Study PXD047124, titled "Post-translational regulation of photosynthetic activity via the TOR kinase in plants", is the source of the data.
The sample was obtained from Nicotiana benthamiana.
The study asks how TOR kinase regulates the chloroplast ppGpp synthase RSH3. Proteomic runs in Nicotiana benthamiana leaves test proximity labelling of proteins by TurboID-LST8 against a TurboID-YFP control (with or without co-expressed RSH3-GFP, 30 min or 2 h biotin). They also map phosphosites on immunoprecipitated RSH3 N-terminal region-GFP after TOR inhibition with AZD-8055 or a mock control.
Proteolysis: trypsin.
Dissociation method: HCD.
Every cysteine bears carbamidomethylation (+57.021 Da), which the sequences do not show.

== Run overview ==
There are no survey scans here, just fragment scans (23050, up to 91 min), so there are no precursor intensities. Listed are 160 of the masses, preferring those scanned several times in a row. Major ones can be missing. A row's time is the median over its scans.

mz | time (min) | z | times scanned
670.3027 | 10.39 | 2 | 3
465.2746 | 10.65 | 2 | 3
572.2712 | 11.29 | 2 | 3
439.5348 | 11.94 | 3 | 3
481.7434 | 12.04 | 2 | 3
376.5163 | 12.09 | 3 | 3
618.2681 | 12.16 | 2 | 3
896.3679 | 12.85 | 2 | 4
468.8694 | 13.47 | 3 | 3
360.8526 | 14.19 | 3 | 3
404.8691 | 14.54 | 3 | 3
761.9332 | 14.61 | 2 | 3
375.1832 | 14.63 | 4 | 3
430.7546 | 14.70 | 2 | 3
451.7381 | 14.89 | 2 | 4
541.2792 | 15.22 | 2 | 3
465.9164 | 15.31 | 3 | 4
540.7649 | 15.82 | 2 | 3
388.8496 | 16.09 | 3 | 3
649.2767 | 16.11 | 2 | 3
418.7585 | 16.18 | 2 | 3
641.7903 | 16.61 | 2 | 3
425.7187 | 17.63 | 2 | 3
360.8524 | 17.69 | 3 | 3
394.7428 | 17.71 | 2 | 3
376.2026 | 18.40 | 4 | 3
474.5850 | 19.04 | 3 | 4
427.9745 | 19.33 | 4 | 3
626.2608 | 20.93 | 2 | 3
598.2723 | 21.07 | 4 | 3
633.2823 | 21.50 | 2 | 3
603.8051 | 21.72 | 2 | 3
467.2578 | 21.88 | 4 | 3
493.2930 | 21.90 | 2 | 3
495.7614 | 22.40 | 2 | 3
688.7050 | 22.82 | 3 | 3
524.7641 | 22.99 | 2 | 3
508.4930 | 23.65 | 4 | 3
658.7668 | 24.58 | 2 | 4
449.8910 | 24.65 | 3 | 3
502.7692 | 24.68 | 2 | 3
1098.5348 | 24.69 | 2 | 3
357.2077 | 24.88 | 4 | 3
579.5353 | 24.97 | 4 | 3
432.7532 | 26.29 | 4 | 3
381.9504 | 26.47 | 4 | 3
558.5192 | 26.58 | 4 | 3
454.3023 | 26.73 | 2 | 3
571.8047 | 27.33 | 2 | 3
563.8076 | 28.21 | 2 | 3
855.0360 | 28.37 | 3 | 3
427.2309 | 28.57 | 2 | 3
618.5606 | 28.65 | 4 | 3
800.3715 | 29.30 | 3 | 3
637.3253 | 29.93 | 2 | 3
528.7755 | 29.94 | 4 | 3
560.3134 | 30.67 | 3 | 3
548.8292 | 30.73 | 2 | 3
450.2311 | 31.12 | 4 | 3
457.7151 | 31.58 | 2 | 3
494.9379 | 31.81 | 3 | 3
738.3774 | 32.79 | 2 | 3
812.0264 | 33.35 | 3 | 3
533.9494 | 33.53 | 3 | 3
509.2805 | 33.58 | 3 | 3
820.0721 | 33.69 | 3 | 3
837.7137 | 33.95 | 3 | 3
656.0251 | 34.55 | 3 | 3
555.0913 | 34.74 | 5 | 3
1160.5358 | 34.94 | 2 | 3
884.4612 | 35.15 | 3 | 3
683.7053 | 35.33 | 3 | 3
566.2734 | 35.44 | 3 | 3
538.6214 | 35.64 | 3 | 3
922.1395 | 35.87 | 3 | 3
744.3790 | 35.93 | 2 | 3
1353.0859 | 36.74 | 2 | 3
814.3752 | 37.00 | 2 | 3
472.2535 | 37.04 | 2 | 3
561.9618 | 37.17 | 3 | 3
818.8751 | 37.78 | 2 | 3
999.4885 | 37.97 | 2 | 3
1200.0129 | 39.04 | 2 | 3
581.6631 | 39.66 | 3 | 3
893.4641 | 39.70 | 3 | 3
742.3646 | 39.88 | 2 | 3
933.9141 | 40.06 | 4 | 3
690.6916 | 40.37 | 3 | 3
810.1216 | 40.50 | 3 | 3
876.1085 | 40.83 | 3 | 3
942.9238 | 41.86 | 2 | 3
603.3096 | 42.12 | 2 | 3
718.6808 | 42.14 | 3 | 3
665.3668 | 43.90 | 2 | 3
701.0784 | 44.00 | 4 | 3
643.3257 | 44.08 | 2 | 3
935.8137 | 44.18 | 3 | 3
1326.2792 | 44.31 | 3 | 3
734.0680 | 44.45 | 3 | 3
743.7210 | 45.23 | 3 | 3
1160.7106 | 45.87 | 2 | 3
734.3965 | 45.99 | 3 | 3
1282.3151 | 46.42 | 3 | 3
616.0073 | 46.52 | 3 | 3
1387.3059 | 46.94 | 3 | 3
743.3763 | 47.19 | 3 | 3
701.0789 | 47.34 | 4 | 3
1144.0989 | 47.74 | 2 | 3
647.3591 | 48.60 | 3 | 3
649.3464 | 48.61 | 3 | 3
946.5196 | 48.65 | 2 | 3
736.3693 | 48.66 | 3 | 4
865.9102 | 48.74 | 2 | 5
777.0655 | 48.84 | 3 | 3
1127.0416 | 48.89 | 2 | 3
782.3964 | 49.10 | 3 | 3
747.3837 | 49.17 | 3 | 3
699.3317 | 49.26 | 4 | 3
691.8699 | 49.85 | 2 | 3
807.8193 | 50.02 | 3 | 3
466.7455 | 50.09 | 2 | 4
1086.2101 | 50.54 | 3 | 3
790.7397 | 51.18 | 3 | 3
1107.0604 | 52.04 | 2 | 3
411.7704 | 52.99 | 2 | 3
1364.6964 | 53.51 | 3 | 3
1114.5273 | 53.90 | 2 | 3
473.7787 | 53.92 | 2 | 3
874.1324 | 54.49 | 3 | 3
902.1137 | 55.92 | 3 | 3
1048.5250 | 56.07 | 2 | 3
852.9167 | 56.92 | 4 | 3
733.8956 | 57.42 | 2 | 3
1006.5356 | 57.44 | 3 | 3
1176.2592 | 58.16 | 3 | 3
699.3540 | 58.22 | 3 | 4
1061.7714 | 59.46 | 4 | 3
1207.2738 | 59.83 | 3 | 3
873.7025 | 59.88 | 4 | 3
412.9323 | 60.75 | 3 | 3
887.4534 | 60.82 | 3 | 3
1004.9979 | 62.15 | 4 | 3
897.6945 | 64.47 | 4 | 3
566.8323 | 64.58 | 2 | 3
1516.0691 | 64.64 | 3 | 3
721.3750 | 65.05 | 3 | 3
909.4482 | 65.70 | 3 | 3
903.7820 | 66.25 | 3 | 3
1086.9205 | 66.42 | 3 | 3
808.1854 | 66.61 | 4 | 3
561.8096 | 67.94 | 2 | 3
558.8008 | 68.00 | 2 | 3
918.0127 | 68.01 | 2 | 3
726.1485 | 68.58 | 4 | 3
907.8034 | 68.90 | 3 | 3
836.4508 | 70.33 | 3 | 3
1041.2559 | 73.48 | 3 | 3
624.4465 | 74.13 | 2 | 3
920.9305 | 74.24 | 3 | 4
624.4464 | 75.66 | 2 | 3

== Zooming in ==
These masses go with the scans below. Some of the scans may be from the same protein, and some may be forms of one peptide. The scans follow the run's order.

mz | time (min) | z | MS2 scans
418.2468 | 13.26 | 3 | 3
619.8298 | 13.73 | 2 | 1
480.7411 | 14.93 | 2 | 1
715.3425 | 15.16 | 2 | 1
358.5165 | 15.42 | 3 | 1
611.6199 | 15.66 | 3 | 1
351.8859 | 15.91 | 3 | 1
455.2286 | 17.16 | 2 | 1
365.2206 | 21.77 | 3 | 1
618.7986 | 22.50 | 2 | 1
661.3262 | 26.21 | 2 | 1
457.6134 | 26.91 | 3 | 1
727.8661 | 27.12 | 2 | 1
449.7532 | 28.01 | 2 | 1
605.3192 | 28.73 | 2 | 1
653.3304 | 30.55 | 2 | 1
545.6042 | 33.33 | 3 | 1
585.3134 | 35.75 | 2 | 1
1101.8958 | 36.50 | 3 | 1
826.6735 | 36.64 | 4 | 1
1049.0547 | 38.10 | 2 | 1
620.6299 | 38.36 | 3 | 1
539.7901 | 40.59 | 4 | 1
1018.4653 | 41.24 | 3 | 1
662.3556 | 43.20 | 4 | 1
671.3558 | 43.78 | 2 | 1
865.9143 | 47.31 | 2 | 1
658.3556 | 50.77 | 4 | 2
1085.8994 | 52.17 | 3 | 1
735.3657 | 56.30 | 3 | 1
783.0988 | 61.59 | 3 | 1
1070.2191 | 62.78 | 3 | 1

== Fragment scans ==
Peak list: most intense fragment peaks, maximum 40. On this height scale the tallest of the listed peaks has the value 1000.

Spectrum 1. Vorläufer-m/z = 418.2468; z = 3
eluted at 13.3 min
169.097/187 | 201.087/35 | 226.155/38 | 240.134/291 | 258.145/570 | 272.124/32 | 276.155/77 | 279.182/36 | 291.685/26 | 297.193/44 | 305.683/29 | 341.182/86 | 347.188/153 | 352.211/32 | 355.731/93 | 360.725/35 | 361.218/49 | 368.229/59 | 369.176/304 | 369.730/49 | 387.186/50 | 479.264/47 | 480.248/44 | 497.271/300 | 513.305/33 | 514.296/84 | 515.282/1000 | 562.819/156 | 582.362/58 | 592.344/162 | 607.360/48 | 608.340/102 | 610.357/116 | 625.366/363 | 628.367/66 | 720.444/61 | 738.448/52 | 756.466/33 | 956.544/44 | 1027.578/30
Peptide: SNVTILHEVLK (tentative); else KPAEKNLVPEK (speculative)
Different peptides fit this precursor.
Matched peaks (best match):
- y6-H2O++, 360.725
- y6-NH3++, 361.218
- y6++, 369.730
- int LHEV, 479.264
- b9++, 497.271
- b5+, 515.282
- y5-H2O+, 607.360
- y5-NH3+, 608.340
- b6-H2O+, 610.357
- y5+, 625.366
- b6+, 628.367
- y6-H2O+, 720.444
- y6+, 738.448

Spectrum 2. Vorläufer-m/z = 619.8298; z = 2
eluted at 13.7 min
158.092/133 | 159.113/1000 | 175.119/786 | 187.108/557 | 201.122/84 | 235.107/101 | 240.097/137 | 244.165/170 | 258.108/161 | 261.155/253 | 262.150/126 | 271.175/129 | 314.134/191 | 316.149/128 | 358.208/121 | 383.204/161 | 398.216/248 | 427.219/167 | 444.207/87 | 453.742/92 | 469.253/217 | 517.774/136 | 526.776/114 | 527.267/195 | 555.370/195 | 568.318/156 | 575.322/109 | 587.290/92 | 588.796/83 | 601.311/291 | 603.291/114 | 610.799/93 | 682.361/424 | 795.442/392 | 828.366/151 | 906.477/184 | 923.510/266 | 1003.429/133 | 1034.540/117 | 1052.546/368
Peptide: SVEQLNVAHNK (firm)
Matched peaks:
- a2+, 159.113
- b2+, 187.108
- int EQ-H2O, 240.097
- int EQ, 258.108
- y2+, 261.155
- b3+, 316.149
- y3+, 398.216
- b4+, 444.207
- y8-NH3++, 453.742
- y4+, 469.253
- y9-H2O++, 517.774
- y9++, 526.776
- y5+, 568.318
- y6+, 682.361
- y7+, 795.442
- y8-NH3+, 906.477
- y8+, 923.510
- y9-H2O+, 1034.540
- y9+, 1052.546

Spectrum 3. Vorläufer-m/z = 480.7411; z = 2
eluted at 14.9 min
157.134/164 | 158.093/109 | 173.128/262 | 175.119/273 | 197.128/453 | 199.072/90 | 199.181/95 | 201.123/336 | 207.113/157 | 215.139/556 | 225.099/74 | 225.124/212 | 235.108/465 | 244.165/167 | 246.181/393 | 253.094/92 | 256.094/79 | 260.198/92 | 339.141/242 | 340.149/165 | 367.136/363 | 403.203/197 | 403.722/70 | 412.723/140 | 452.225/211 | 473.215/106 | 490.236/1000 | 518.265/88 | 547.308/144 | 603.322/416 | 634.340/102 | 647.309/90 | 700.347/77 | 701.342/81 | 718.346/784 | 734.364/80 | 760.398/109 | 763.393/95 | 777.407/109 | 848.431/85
Peptide: ELDLSNNR (firm)
Matched peaks:
- y1-NH3+, 158.093
- int LS-CO, 173.128
- y1+, 175.119
- int LS, 201.123
- a2+, 215.139
- b2-H2O+, 225.124
- b3-H2O+, 340.149
- y3+, 403.203
- y4-NH3+, 473.215
- y4+, 490.236
- y5+, 603.322
- y6+, 718.346

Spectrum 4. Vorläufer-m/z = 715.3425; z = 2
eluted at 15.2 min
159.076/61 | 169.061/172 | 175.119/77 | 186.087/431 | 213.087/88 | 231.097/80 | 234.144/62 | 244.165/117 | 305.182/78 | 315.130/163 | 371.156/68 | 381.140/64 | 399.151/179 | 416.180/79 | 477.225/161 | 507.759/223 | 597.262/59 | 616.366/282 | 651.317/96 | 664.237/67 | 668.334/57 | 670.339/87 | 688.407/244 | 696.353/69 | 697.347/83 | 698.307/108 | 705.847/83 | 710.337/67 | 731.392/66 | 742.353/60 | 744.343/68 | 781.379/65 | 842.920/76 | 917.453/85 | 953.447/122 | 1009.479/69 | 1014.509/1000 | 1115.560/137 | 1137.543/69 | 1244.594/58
Peptide: GQETPGEDPTLASK (firm)
Matched peaks:
- int AS, 159.076
- b2-NH3+, 169.061
- b2+, 186.087
- int DP, 213.087
- int ET, 231.097
- y2+, 234.144
- y3+, 305.182
- b3+, 315.130
- b4-NH3+, 399.151
- b4+, 416.180
- y10++, 507.759
- y6+, 616.366
- y7+, 731.392
- y9+, 917.453
- y10+, 1014.509
- y11+, 1115.560
- y12+, 1244.594

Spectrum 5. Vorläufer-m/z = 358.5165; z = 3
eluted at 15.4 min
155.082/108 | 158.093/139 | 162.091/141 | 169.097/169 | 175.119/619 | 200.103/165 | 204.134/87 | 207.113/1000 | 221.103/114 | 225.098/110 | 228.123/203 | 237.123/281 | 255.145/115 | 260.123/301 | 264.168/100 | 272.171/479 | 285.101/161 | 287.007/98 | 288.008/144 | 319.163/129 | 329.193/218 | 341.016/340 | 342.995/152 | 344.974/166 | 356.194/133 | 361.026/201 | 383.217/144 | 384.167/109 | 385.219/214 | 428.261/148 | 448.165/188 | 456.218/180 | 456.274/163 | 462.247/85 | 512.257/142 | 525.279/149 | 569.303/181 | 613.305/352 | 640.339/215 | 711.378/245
Peptide: SFGAAAIHGDK (firm)
Matched peaks:
- int GAA, 200.103
- a2+, 207.113
- y3+, 319.163
- y7++, 356.194
- y4+, 456.218
- y5+, 569.303
- y6+, 640.339
- y7+, 711.378

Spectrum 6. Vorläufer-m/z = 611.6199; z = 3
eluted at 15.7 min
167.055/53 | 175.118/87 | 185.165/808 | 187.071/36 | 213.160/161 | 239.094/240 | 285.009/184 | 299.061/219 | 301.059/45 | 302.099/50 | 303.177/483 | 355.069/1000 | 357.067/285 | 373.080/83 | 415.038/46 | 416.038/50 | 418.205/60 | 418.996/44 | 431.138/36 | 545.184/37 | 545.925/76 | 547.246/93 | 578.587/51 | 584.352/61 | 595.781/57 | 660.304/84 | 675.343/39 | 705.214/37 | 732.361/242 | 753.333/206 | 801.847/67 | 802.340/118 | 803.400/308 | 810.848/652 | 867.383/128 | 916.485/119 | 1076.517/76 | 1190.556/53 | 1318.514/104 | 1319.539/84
Peptide: VIDGEENCIAGKEDQR (firm)
Matched peaks:
- y1+, 175.118
- a2+, 185.165
- int GE, 187.071
- b2+, 213.160
- int DGE, 302.099
- y2+, 303.177
- y3+, 418.205
- int DGEE, 431.138
- y4+, 547.246
- y10++, 595.781
- y11++, 660.304
- y5+, 675.343
- y6+, 732.361
- y13++, 753.333
- y14-H2O++, 801.847
- y14-NH3++, 802.340
- y7+, 803.400
- y14++, 810.848
- y15++, 867.383
- y8+, 916.485
- y9+, 1076.517
- y10+, 1190.556

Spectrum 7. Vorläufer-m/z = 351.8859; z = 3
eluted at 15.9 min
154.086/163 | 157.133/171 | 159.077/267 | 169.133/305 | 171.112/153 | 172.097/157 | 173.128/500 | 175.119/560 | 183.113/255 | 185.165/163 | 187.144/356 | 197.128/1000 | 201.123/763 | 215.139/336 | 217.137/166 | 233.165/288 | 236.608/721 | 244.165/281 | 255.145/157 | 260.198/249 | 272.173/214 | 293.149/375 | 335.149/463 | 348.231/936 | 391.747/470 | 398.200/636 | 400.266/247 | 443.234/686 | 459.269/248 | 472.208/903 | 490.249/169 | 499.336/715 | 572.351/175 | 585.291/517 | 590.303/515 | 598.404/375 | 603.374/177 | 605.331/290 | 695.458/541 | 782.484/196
Peptide: SAISPVVKPR (firm)
Matched peaks:
- b2+, 159.077
- y1+, 175.119
- a3+, 244.165
- y2-NH3+, 255.145
- y2+, 272.173
- y6++, 348.231
- b8++, 391.747
- y3+, 400.266
- y4+, 499.336
- y5+, 598.404
- y6+, 695.458
- b8+, 782.484

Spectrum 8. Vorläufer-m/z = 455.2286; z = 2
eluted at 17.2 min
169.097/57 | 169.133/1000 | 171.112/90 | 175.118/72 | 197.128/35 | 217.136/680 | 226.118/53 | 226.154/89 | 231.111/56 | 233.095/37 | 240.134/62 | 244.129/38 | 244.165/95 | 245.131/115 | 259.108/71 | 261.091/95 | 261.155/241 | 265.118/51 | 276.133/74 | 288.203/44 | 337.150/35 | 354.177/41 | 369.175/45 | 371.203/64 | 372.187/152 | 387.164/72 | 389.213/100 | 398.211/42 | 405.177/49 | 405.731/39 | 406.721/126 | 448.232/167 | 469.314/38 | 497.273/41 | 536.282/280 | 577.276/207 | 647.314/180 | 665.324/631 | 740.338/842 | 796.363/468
Peptide: LMEFQNK (firm)
Matched peaks:
- a2+, 217.136
- int ME-CO, 233.095
- y2-NH3+, 244.129
- b2+, 245.131
- int ME, 261.091
- y2+, 261.155
- int FQ, 276.133
- y3-H2O+, 371.203
- y3-NH3+, 372.187
- int EFQ-H2O, 387.164
- y3+, 389.213
- int EFQ, 405.177
- y4+, 536.282
- y5-H2O+, 647.314
- y5+, 665.324
- y6+, 796.363

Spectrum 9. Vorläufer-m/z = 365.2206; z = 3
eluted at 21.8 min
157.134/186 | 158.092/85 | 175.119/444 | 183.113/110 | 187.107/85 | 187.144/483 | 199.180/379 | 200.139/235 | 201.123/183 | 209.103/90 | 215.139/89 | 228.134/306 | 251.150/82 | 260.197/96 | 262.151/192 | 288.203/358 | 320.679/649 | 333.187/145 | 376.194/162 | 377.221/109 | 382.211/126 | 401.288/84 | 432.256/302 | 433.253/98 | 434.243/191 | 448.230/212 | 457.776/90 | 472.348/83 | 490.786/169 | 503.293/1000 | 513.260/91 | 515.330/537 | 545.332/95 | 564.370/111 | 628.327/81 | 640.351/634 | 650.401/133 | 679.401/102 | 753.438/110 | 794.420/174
Peptide: LLNLHAVASR (firm)
Matched peaks:
- y1-NH3+, 158.092
- y1+, 175.119
- a2+, 199.180
- int LN-CO, 200.139
- int HA, 209.103
- int LN, 228.134
- int LH, 251.150
- y2+, 262.151
- y6++, 320.679
- y3+, 333.187
- y7++, 377.221
- y4+, 432.256
- y8++, 434.243
- y9++, 490.786
- y5+, 503.293
- y6+, 640.351
- y7+, 753.438

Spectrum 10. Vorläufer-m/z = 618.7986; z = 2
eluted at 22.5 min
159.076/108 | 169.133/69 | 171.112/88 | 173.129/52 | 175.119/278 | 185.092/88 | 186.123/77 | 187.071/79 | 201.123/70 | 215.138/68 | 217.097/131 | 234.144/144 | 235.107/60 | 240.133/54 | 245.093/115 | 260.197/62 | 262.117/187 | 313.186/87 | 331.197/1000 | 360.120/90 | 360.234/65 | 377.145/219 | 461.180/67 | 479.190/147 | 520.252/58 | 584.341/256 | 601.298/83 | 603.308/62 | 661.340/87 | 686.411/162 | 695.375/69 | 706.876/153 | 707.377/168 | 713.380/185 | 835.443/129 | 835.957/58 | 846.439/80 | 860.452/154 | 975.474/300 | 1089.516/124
Peptide: FNDFEGPVPSK (firm)
Matched peaks:
- int EG-CO, 159.076
- int PS, 185.092
- int EG, 187.071
- y2+, 234.144
- b2-NH3+, 245.093
- b2+, 262.117
- y3-H2O+, 313.186
- y3+, 331.197
- b3-NH3+, 360.120
- b3+, 377.145
- y6+, 584.341
- y7-H2O+, 695.375
- y7+, 713.380
- y8+, 860.452
- y9+, 975.474
- y10+, 1089.516

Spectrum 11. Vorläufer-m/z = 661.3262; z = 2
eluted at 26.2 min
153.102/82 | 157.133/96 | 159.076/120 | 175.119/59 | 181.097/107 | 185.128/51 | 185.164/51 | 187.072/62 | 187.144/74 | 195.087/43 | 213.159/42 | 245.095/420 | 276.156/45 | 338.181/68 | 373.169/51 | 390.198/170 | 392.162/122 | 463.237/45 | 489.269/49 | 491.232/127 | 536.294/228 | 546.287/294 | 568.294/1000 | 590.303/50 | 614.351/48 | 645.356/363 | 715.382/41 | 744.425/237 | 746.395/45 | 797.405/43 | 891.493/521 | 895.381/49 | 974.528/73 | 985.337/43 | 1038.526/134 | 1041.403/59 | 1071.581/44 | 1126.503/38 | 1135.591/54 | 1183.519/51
Peptide: DAPM(ox)FVVGVNEK (firm)
Matched peaks:
- a2+, 159.076
- b2+, 187.072
- int PM(ox), 245.095
- y2+, 276.156
- y3-NH3+, 373.169
- y3+, 390.198
- int PM(ox)F, 392.162
- y4+, 489.269
- int PM(ox)FV, 491.232
- y10-CH4SO++, 536.294
- y5+, 546.287
- y10++, 568.294
- int PM(ox)FVV, 590.303
- y6+, 645.356
- y7+, 744.425
- y8+, 891.493
- y9-CH4SO+, 974.528
- y9+, 1038.526
- y10-CH4SO+, 1071.581
- y10+, 1135.591

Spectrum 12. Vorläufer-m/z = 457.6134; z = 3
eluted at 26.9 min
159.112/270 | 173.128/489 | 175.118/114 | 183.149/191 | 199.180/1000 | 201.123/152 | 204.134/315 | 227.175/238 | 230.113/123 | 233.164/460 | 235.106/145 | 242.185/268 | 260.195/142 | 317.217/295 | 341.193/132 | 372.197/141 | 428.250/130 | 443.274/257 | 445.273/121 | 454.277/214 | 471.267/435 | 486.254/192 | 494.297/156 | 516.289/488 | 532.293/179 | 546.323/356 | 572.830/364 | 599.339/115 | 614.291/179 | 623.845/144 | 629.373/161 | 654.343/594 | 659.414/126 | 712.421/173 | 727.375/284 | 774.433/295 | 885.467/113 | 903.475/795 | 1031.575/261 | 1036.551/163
Peptide: IILKEDITQLGK (firm)
Matched peaks:
- y3++, 159.112
- a2+, 199.180
- y2+, 204.134
- b2+, 227.175
- int TQ, 230.113
- int LK, 242.185
- y3+, 317.217
- y4-NH3+, 428.250
- y4+, 445.273
- int LKED, 486.254
- y9++, 516.289
- y5+, 546.323
- y10++, 572.830
- y11++, 629.373
- b6+, 712.421
- y7+, 774.433
- y8-H2O+, 885.467
- y8+, 903.475
- y9+, 1031.575

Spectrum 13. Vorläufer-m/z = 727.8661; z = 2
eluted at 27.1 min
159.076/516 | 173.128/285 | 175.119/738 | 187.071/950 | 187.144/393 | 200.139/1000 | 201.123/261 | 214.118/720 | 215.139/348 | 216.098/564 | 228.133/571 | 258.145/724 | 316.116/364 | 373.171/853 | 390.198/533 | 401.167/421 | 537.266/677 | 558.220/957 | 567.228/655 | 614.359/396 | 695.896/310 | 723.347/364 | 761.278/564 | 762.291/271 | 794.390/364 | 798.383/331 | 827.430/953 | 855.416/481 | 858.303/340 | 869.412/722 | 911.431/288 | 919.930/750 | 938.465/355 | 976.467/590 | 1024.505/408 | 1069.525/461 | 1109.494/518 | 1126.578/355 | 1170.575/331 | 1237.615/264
Peptide: AAAATTVAFNAGDFK (good)
Matched peaks:
- b3+, 214.118
- y5+, 537.266
- y7+, 798.383
- y8+, 869.412
- y10+, 1069.525
- y11+, 1170.575

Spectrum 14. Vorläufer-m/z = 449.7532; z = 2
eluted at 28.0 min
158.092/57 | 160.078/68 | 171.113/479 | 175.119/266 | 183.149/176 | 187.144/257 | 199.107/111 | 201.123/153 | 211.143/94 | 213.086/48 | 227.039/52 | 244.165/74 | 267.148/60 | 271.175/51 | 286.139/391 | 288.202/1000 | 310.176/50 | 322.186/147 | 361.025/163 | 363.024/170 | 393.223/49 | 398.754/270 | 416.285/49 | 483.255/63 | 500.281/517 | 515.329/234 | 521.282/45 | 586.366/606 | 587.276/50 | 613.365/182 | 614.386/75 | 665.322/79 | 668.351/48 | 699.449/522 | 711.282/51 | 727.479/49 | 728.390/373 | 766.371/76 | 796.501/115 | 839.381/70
Peptide: GLDIPDIR (firm)
Matched peaks:
- y1-NH3+, 158.092
- b2+, 171.113
- y1+, 175.119
- int IP-CO, 183.149
- int IP, 211.143
- int PD, 213.086
- y2-NH3+, 271.175
- b3+, 286.139
- y2+, 288.202
- y4-NH3+, 483.255
- y4+, 500.281
- y5+, 613.365
- y6+, 728.390

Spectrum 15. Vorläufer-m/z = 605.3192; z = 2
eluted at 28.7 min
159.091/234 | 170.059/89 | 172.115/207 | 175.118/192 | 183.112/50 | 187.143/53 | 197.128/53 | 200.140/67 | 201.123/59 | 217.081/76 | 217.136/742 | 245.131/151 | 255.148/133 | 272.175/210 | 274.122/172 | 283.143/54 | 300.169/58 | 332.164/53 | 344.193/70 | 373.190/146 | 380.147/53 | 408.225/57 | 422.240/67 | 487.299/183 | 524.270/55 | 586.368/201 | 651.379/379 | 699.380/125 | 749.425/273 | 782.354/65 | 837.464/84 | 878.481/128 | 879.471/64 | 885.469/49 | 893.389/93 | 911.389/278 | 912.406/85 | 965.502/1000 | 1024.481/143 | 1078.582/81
Peptide: MISEYVAQLR (firm)
Matched peaks:
- y1+, 175.118
- int IS-H2O, 183.112
- int IS, 201.123
- int SE, 217.081
- a2+, 217.136
- b2+, 245.131
- b3+, 332.164
- int SEY, 380.147
- y4+, 487.299
- y5+, 586.368
- y6+, 749.425
- y7+, 878.481
- y8+, 965.502
- y9+, 1078.582

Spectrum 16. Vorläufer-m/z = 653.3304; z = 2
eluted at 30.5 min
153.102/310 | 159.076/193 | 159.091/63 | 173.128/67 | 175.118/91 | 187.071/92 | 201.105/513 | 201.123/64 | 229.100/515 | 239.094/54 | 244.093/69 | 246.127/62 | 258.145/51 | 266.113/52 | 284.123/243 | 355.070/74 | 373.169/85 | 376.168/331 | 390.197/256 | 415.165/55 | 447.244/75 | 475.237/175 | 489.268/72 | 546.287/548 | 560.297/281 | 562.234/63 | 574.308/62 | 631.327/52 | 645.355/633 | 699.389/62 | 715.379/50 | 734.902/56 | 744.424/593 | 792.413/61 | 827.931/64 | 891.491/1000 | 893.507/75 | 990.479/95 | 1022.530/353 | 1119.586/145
Compared with scan 11, the neutral mass is about 15.99 Da lighter. The peaks in common include that scan's b2+, y3+, y4+, y5+, y6+, y7+ and y8+. Moved by the same mass, divided by the ion's charge: that scan's y9+ to 1022.530, y10+ to 1119.586, y10++ to 560.297.
Peptide: DAPMFVVGVNEK (firm)
Matched peaks:
- a2+, 159.076
- b2+, 187.071
- int PM-CO, 201.105
- int PM, 229.100
- int NE, 244.093
- y2-H2O+, 258.145
- b3-H2O+, 266.113
- b3+, 284.123
- y3-NH3+, 373.169
- int PMF, 376.168
- y3+, 390.197
- b4+, 415.165
- int PMFV, 475.237
- y4+, 489.268
- y5+, 546.287
- y10++, 560.297
- b5+, 562.234
- int PMFVV, 574.308
- int PMFVVG, 631.327
- y6+, 645.355
- y7+, 744.424
- y8+, 891.491
- y9+, 1022.530
- y10+, 1119.586

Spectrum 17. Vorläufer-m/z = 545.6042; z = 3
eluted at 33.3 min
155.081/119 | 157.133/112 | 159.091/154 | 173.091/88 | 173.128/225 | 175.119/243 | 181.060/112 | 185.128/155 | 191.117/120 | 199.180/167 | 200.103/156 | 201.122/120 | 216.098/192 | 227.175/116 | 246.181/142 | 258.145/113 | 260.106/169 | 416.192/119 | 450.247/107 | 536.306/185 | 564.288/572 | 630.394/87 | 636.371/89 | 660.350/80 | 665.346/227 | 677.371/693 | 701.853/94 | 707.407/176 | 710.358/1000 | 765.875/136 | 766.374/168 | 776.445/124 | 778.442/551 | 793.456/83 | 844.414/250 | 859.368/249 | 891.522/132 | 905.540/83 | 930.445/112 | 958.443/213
Peptide: SQGERDWVLNQFR (firm)
Matched peaks:
- W immonium, 159.091
- y1+, 175.119
- b2+, 216.098
- y3+, 450.247
- y4+, 564.288
- y5-NH3+, 660.350
- y5+, 677.371
- y11-NH3++, 701.853
- y11++, 710.358
- y12-NH3++, 765.875
- y12-NH3++ 13C, 766.374
- y6+, 776.445
- b7+, 859.368
- a8+, 930.445
- b8+, 958.443

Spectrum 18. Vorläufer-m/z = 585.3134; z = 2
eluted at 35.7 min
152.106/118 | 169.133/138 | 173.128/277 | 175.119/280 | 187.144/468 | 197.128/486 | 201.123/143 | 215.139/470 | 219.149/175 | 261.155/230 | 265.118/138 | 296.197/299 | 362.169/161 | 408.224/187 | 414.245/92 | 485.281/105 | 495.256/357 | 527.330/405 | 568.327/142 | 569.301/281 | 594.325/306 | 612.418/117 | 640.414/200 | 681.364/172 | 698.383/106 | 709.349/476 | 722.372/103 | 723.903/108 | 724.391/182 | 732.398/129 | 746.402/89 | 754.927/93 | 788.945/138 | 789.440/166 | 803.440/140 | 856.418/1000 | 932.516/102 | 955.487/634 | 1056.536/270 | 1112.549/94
Peptide: LTVFDVSFNK (firm)
Matched peaks:
- int TV-CO, 173.128
- a2+, 187.144
- b2-H2O+, 197.128
- int TV, 201.123
- b2+, 215.139
- y2+, 261.155
- b3-H2O+, 296.197
- int VFD, 362.169
- y3+, 408.224
- y4+, 495.256
- y5+, 594.325
- y6+, 709.349
- y7+, 856.418
- y8+, 955.487
- y9+, 1056.536

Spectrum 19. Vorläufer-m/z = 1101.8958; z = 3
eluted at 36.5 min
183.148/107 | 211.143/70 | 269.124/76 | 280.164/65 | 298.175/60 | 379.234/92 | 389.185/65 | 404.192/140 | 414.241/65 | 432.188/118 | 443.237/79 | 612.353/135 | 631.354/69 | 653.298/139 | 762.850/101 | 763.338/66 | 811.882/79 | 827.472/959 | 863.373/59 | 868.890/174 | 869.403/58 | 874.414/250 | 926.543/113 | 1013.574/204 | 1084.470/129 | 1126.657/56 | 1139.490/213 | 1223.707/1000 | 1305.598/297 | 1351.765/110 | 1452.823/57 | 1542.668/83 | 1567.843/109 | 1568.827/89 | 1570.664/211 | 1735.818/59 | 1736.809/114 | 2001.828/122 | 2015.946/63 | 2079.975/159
Peptide: AVAM(ox)SATEGLTRGMEVIDTGAPISVPVGGATLGR at M+3 (good)
Matched peaks:
- int PI-CO, 183.148
- int PI, 211.143
- int PIS-H2O, 280.164
- int PIS, 298.175
- b4+, 389.185
- y9++, 414.241
- y13++, 612.353
- y7+, 631.354
- y9+, 827.472
- y10+, 926.543
- y11+, 1013.574
- y12+, 1126.657
- y13+, 1223.707
- y15+, 1351.765
- y16+, 1452.823
- y17+, 1567.843

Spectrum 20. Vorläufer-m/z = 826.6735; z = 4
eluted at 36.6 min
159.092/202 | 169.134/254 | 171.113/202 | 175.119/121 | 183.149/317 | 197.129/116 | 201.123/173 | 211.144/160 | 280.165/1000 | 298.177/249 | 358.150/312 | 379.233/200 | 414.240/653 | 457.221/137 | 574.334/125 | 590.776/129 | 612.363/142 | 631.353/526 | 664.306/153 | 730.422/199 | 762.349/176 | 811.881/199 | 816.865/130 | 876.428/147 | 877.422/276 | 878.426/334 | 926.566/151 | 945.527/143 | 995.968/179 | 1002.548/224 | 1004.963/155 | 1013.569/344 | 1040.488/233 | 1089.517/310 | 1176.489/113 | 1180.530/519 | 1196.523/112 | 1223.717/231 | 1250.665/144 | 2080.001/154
Peptide: AVAM(ox)SATEGLTRGMEVIDTGAPISVPVGGATLGR at M+3 (speculative); else AVAMSATEGLTRGM(ox)EVIDTGAPISVPVGGATLGR at M+3 (speculative)
Positional isomers that this scan does not fully resolve.
Matched peaks (best match):
- b2+, 171.113
- y1+, 175.119
- int PIS-H2O, 280.165
- int PIS, 298.177
- y9++, 414.240
- y6+, 574.334
- y13++, 612.363
- y7+, 631.353
- y8+, 730.422
- y11+, 1013.569
- y13+, 1223.717

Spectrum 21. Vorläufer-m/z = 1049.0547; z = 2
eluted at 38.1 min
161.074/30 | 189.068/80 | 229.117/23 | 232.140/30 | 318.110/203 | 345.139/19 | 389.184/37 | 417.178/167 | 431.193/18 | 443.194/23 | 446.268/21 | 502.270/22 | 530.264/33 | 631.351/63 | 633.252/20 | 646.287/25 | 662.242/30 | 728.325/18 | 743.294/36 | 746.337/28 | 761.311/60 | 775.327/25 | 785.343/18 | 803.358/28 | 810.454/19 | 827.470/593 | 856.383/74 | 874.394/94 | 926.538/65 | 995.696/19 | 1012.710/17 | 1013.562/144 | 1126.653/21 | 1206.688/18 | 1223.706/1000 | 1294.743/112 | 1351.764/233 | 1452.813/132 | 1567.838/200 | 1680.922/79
Peptide: GMEVIDTGAPISVPVGGATLGR (firm)
Matched peaks:
- a2+, 161.074
- b2+, 189.068
- int EV, 229.117
- y2+, 232.140
- b3+, 318.110
- int DTGA, 345.139
- a4+, 389.184
- b4+, 417.178
- y4+, 446.268
- a5+, 502.270
- b5+, 530.264
- y7+, 631.351
- b7-H2O+, 728.325
- b7+, 746.337
- b8-H2O+, 785.343
- b8+, 803.358
- y9+, 827.470
- b9-H2O+, 856.383
- b9+, 874.394
- y10+, 926.538
- y11+, 1013.562
- y12+, 1126.653
- y13-NH3+, 1206.688
- y13+, 1223.706
- y14+, 1294.743
- y15+, 1351.764
- y16+, 1452.813
- y17+, 1567.838
- y18+, 1680.922

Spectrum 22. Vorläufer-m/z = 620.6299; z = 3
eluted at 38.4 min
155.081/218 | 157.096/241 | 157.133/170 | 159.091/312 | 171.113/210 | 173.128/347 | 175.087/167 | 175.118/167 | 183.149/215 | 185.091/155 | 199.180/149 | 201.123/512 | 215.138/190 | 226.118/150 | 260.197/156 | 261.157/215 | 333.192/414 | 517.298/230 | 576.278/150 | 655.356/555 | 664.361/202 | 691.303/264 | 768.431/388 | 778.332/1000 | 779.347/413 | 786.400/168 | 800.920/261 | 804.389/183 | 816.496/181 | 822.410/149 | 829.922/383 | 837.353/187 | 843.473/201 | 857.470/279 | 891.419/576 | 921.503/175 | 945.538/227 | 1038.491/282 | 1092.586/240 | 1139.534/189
Peptide: AGATGISYTFLSDQDWK (good)
Matched peaks:
- W immonium, 159.091
- y2+, 333.192
- y4+, 576.278
- y5+, 691.303
- y6+, 778.332
- b9-H2O+, 804.389
- y7+, 891.419
- y8+, 1038.491
- y9+, 1139.534

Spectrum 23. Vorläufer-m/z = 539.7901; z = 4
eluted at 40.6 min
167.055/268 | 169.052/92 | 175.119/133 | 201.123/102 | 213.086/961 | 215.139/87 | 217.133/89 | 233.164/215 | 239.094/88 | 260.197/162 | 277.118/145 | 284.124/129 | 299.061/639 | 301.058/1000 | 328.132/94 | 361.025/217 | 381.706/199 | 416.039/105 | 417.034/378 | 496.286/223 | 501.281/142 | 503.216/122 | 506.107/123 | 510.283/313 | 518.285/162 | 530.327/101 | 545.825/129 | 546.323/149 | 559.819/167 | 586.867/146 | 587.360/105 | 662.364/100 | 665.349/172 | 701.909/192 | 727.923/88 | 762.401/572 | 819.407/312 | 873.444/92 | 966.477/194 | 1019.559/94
Peptide: ATNHKPLTGVVFEPFEELK (good)
Matched peaks:
- y2+, 260.197
- y6++, 381.706
- b10-H2O++, 501.281
- int EPFE, 503.216
- b10++, 510.283
- y4+, 518.285
- b11++, 559.819
- y5+, 665.349
- y6+, 762.401
- b10+, 1019.559

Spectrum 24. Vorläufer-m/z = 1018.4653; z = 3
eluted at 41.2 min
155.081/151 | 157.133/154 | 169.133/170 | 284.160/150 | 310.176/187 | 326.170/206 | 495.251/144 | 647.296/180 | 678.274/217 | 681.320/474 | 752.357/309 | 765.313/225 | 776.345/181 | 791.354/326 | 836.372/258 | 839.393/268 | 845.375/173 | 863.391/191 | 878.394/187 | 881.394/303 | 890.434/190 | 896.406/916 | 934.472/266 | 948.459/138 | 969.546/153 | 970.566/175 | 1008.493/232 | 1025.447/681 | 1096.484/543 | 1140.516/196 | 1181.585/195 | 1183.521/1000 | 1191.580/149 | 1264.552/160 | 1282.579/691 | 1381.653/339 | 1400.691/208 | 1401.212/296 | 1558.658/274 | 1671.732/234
Peptide: TSLTEDFSPESSYNIVVSAEGSAGENAYK at M+1 (firm)
Matched peaks:
- b3-H2O+, 284.160
- y2+, 310.176
- y4+, 495.251
- b6+, 647.296
- int PESSYN, 678.274
- y6+, 681.320
- y7+, 752.357
- b7-H2O+, 776.345
- y8+, 839.393
- b8-H2O+, 863.391
- y9-H2O+, 878.394
- b8+, 881.394
- y9+, 896.406
- y10+, 1025.447
- y11+, 1096.484
- y12+, 1183.521
- y13+, 1282.579
- y14+, 1381.653
- b14+, 1558.658
- b15+, 1671.732

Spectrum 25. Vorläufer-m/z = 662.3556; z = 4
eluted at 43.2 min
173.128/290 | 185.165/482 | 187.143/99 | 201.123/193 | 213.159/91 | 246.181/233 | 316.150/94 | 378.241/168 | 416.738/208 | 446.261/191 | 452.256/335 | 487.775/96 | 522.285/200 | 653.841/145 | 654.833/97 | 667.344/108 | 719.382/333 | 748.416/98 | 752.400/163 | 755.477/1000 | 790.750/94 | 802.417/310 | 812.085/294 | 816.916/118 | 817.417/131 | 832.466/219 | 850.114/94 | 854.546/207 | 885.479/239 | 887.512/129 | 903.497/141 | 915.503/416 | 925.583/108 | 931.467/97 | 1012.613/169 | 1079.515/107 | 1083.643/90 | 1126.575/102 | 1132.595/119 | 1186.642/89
Peptide: VINDRFGIVEGLM(ox)TTVHSLTATQK (tentative); else VINDRFGIVEGLM(ox)TTVHSITATQK (tentative)
The sequence fits with Ile and with Leu.
Matched peaks (best match):
- a2+, 185.165
- b2+, 213.159
- y12++, 667.344
- y7+, 748.416
- y14++, 752.400
- b7+, 802.417
- y22+++, 812.085
- y15++, 816.916
- y15++ 13C, 817.417
- y8+, 885.479
- a8+, 887.512
- b8+, 915.503
- b10-NH3+, 1126.575
- y11+, 1186.642

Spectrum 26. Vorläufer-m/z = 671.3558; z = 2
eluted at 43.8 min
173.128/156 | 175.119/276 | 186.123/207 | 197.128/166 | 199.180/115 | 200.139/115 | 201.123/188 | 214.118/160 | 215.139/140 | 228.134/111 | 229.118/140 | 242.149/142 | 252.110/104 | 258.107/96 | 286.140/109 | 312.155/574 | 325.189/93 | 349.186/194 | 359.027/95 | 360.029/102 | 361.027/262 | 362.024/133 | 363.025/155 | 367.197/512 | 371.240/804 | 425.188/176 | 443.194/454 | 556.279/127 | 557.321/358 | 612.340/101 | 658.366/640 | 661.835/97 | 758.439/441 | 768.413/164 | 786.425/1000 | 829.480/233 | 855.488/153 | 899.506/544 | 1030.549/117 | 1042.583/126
Peptide: (pyro)-QVTMLQTWPVR (firm)
Matched peaks:
- int VT-CO, 173.128
- y1+, 175.119
- int PV, 197.128
- int VT, 201.123
- int LQ, 242.149
- b3+, 312.155
- y3+, 371.240
- b4-H2O+, 425.188
- b4+, 443.194
- b5+, 556.279
- y4+, 557.321
- y5+, 658.366
- y6-H2O+, 768.413
- y6+, 786.425
- y7+, 899.506
- y8+, 1030.549

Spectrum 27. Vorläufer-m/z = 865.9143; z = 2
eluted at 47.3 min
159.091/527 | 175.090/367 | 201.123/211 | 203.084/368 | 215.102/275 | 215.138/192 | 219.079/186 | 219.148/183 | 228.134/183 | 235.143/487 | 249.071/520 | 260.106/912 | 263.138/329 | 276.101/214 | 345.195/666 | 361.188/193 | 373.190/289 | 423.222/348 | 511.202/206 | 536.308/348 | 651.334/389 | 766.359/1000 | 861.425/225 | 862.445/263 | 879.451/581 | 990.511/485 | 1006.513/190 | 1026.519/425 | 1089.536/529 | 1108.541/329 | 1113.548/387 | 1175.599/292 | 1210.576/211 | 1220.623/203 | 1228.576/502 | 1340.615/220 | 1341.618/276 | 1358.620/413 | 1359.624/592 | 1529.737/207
Peptide: VFGGLFQQETIYVDD (good)
Matched peaks:
- a2+, 219.148
- y2+, 249.071
- b4+, 361.188
- y4+, 511.202
- b9+, 1006.513
- b10-H2O+, 1089.536
- b11+, 1220.623

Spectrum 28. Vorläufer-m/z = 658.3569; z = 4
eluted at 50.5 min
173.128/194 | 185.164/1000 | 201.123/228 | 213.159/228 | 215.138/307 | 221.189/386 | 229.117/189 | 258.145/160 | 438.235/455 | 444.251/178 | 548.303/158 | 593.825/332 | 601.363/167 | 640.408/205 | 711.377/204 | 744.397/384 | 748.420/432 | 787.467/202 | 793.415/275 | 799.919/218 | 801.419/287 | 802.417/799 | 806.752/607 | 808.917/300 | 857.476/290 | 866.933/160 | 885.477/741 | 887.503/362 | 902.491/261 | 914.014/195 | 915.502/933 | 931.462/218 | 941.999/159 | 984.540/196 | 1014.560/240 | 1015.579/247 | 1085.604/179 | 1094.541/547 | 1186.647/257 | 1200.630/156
Peptide: VINDRFGIVEGLMTTVHSLTATQK (tentative); else VINDRFGIVEGLMTTVHSITATQK (tentative)
The sequence fits with Ile and with Leu.
Matched peaks (best match):
- int TV-CO, 173.128
- a2+, 185.164
- int TV, 201.123
- b2+, 213.159
- int LT, 215.138
- int VE, 229.117
- y2-NH3+, 258.145
- y5+, 548.303
- y11++, 593.825
- y14++, 744.397
- y7+, 748.420
- y15-H2O++, 799.919
- b7+, 802.417
- y22+++, 806.752
- y15++, 808.917
- y8+, 885.477
- a8+, 887.503
- b8+, 915.502
- b17++, 941.999
- y9+, 984.540
- b9+, 1014.560
- y10+, 1085.604
- y11+, 1186.647
- b11+, 1200.630

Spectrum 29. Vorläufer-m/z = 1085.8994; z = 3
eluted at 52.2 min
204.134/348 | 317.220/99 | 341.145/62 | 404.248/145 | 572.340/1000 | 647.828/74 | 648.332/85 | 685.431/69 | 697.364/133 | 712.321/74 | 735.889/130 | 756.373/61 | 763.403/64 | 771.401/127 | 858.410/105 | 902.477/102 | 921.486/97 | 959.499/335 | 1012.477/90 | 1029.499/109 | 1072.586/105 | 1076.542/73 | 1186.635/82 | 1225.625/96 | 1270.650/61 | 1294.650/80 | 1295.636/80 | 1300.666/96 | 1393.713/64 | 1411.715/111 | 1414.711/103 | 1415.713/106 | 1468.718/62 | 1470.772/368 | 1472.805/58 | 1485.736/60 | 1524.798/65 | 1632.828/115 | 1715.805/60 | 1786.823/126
Peptide: FGIPENLGNSPVSVLVFANNNLGGCIPASIGK (firm)
Matched peaks:
- y2+, 204.134
- y3+, 317.220
- int PEN, 341.145
- y4+, 404.248
- y6+, 572.340
- y7+, 685.431
- b7+, 771.401
- y9+, 902.477
- y10+, 959.499
- b10-NH3+, 1012.477
- b10+, 1029.499
- y11+, 1072.586
- y12+, 1186.635
- b12+, 1225.625
- b13-H2O+, 1294.650
- b13-NH3+, 1295.636
- y13+, 1300.666
- b14-H2O+, 1393.713
- b14+, 1411.715
- y14+, 1414.711
- y14+ 13C, 1415.713
- y15-NH3+, 1468.718
- y15+, 1485.736
- b15+, 1524.798
- y16+, 1632.828

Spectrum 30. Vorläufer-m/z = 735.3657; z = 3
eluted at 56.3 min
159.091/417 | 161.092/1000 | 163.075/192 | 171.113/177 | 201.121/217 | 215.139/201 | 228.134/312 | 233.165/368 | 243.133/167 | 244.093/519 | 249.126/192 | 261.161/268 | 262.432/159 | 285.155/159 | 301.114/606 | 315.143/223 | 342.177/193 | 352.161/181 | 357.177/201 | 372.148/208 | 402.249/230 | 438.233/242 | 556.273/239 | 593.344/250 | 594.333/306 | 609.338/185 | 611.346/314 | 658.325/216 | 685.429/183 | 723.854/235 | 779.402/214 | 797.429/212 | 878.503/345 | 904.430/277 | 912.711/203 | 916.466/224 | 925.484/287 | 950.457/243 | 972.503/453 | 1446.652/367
Peptide: VGQGLGVWQFDQMLLNEGAAA (good)
Matched peaks:
- W immonium, 159.091
- y2+, 161.092
- int GLG, 228.134
- b3+, 285.155
- int NEG, 301.114
- b4+, 342.177
- int LNE, 357.177
- int NEGA, 372.148
- b5-NH3+, 438.233
- b7-H2O+, 593.344
- b7+, 611.346
- b8+, 797.429
- b9+, 925.484

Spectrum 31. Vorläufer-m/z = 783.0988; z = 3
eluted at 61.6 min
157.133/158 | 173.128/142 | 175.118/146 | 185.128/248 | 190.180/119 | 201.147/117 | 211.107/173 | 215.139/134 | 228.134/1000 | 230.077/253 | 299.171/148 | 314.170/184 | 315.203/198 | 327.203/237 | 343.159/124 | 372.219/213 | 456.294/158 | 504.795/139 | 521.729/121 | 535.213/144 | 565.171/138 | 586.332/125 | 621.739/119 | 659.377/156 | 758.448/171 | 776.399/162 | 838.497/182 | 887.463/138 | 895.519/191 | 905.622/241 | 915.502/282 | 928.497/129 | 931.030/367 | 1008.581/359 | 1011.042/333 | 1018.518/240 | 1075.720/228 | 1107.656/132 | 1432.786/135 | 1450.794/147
Peptide: LNVCANLLNDLVHLVIGSSPAK (good)
Matched peaks:
- b2-NH3+, 211.107
- b2+, 228.134
- int ND, 230.077
- int ANL, 299.171
- y3+, 315.203
- b3+, 327.203
- int LND, 343.159
- y10++, 504.795
- y7+, 659.377
- y8+, 758.448
- y16++, 838.497
- y17++, 895.519
- y18++, 931.030
- y10+, 1008.581
- y19++, 1011.042
- y11+, 1107.656
- y14-NH3+, 1432.786

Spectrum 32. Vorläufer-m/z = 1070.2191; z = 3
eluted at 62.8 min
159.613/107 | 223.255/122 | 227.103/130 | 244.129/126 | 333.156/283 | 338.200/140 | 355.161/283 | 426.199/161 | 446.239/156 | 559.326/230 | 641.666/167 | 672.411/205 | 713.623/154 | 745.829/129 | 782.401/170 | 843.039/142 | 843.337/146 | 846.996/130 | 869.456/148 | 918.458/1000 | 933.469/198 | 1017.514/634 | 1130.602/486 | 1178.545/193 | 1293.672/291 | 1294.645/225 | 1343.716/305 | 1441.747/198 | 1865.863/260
Peptide: GFQLILSGELDGLPEQAFYLVGNIDEATAK (good)
Matched peaks:
- int PE, 227.103
- int ATA, 244.129
- b3+, 333.156
- int PEQ, 355.161
- int PEQA, 426.199
- b4+, 446.239
- b5+, 559.326
- b6+, 672.411
- y9+, 918.458
- y17++, 933.469
- y10+, 1017.514
- y11+, 1130.602
- y12+, 1293.672
- b13+, 1343.716

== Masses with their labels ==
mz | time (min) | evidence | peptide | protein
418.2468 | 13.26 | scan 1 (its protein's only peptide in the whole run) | SNVTILHEVLK (uncertain) | Abscisic acid 8'-hydroxylase 2 (A0A1S4CDW6), if the peptide is right (rests on one peptide)
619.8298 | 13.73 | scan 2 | SVEQLNVAHNK | Cell wall hydroxyproline-rich glycoprotein (A0A1U7V0K1)
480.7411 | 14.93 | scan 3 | ELDLSNNR | Cell wall hydroxyproline-rich glycoprotein (A0A1U7V0K1)
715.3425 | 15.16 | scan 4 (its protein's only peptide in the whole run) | GQETPGEDPTLASK | Beta-xylosidase/alpha-L-arabinofuranosidase 2-like (A0A1U7VL11) (rests on one peptide)
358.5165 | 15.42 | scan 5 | SFGAAAIHGDK | RNA helicase (A0A1U7VMW2)
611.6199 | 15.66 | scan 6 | VIDGEENCIAGKEDQR | Cell wall hydroxyproline-rich glycoprotein (A0A1U7V0K1)
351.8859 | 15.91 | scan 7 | SAISPVVKPR | Cell wall hydroxyproline-rich glycoprotein (A0A1U7V0K1)
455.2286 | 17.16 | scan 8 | LMEFQNK | FER1
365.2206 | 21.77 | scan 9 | LLNLHAVASR | FER1
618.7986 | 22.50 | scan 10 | FNDFEGPVPSK | Cell wall hydroxyproline-rich glycoprotein (A0A1U7V0K1)
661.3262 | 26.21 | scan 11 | DAPM(ox)FVVGVNEK | GAPC
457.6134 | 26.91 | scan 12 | IILKEDITQLGK | Large ribosomal subunit protein bL9c (A0A1S4APJ0)
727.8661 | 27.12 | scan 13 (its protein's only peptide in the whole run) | AAAATTVAFNAGDFK | Outer envelope pore protein 24A, chloroplastic (A0A1U7WMH7) (rests on one peptide)
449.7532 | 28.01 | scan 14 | GLDIPDIR | RNA helicase (A0A1U7VMW2)
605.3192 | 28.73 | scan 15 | MISEYVAQLR | a variant or close relative of FER1
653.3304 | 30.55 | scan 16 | DAPMFVVGVNEK | GAPC
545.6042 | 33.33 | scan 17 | SQGERDWVLNQFR | RNA helicase (A0A1U7VMW2)
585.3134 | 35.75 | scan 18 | LTVFDVSFNK | Cell wall hydroxyproline-rich glycoprotein (A0A1U7V0K1)
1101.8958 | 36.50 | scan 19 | AVAM(ox)SATEGLTRGMEVIDTGAPISVPVGGATLGR at M+3 | atpB
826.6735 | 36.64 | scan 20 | AVAM(ox)SATEGLTRGMEVIDTGAPISVPVGGATLGR at M+3 (only a guess) | atpB, if the peptide is right
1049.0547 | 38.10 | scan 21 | GMEVIDTGAPISVPVGGATLGR | atpB
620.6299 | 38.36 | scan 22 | AGATGISYTFLSDQDWK | RNA helicase (A0A1U7VMW2)
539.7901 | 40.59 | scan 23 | ATNHKPLTGVVFEPFEELK | FER1
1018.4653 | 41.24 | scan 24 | TSLTEDFSPESSYNIVVSAEGSAGENAYK at M+1 | Protein TIC 62, chloroplastic (A0A1U7WAS8)
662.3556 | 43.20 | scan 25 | VINDRFGIVEGLM(ox)TTVHSLTATQK (I or L uncertain) | GAPC
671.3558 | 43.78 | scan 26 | (pyro)-QVTMLQTWPVR | V-type proton ATPase catalytic subunit A (A0A1S4BL36)
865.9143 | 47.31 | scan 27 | VFGGLFQQETIYVDD | Protein TIC 62, chloroplastic (A0A1U7WAS8)
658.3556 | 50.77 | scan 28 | VINDRFGIVEGLMTTVHSLTATQK (I or L uncertain) | GAPC
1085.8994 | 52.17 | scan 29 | FGIPENLGNSPVSVLVFANNNLGGCIPASIGK | Cell wall hydroxyproline-rich glycoprotein (A0A1U7V0K1)
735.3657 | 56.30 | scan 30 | VGQGLGVWQFDQMLLNEGAAA | a variant or close relative of FER1
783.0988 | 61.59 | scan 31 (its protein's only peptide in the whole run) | LNVCANLLNDLVHLVIGSSPAK | 14 kDa proline-rich protein DC2.15-like (A0A1U7Y5X0) (rests on one peptide)
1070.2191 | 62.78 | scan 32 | GFQLILSGELDGLPEQAFYLVGNIDEATAK | atpB

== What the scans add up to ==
- Scans 2, 3, 6, 7, 10, 18 and 29: 7 peptides of Cell wall hydroxyproline-rich glycoprotein (LOC104211192, A0A1U7V0K1, Nicotiana sylvestris). These scans cover residues 150-157, 179-189, 207-238, 267-276, 290-300, 340-355 and 379-388 of its 709 residues.
- Scans 5, 14, 17 and 22: 4 peptides of RNA helicase (LOC104217693, A0A1U7VMW2, Nicotiana sylvestris). These scans cover residues 755-778, 794-801 and 825-841 of its 1114 residues.
- Scans 8, 9, 15, 23 and 30: 5 peptides of Ferritin-1, chloroplastic (FER1, Q8RX97, Nicotiana tabacum) or of its close relatives.
- Scans 11, 16, 25 and 28: 2 peptides of Glyceraldehyde-3-phosphate dehydrogenase, cytosolic (GAPC, P09094, Nicotiana tabacum). These scans cover residues 118-129 and 154-177 of its 326 residues.
- Scans 19, 21 and 32: 3 peptides of ATP synthase subunit beta, chloroplastic (atpB, Q3C1J5, Nicotiana sylvestris). These scans cover residues 76-109 and 457-486 of its 498 residues. Scan 20 may belong here too.
- Scans 24 and 27: 2 peptides of Protein TIC 62, chloroplastic (LOC104224400, A0A1U7WAS8, Nicotiana sylvestris). These scans cover residues 269-297 and 494-508 of its 508 residues.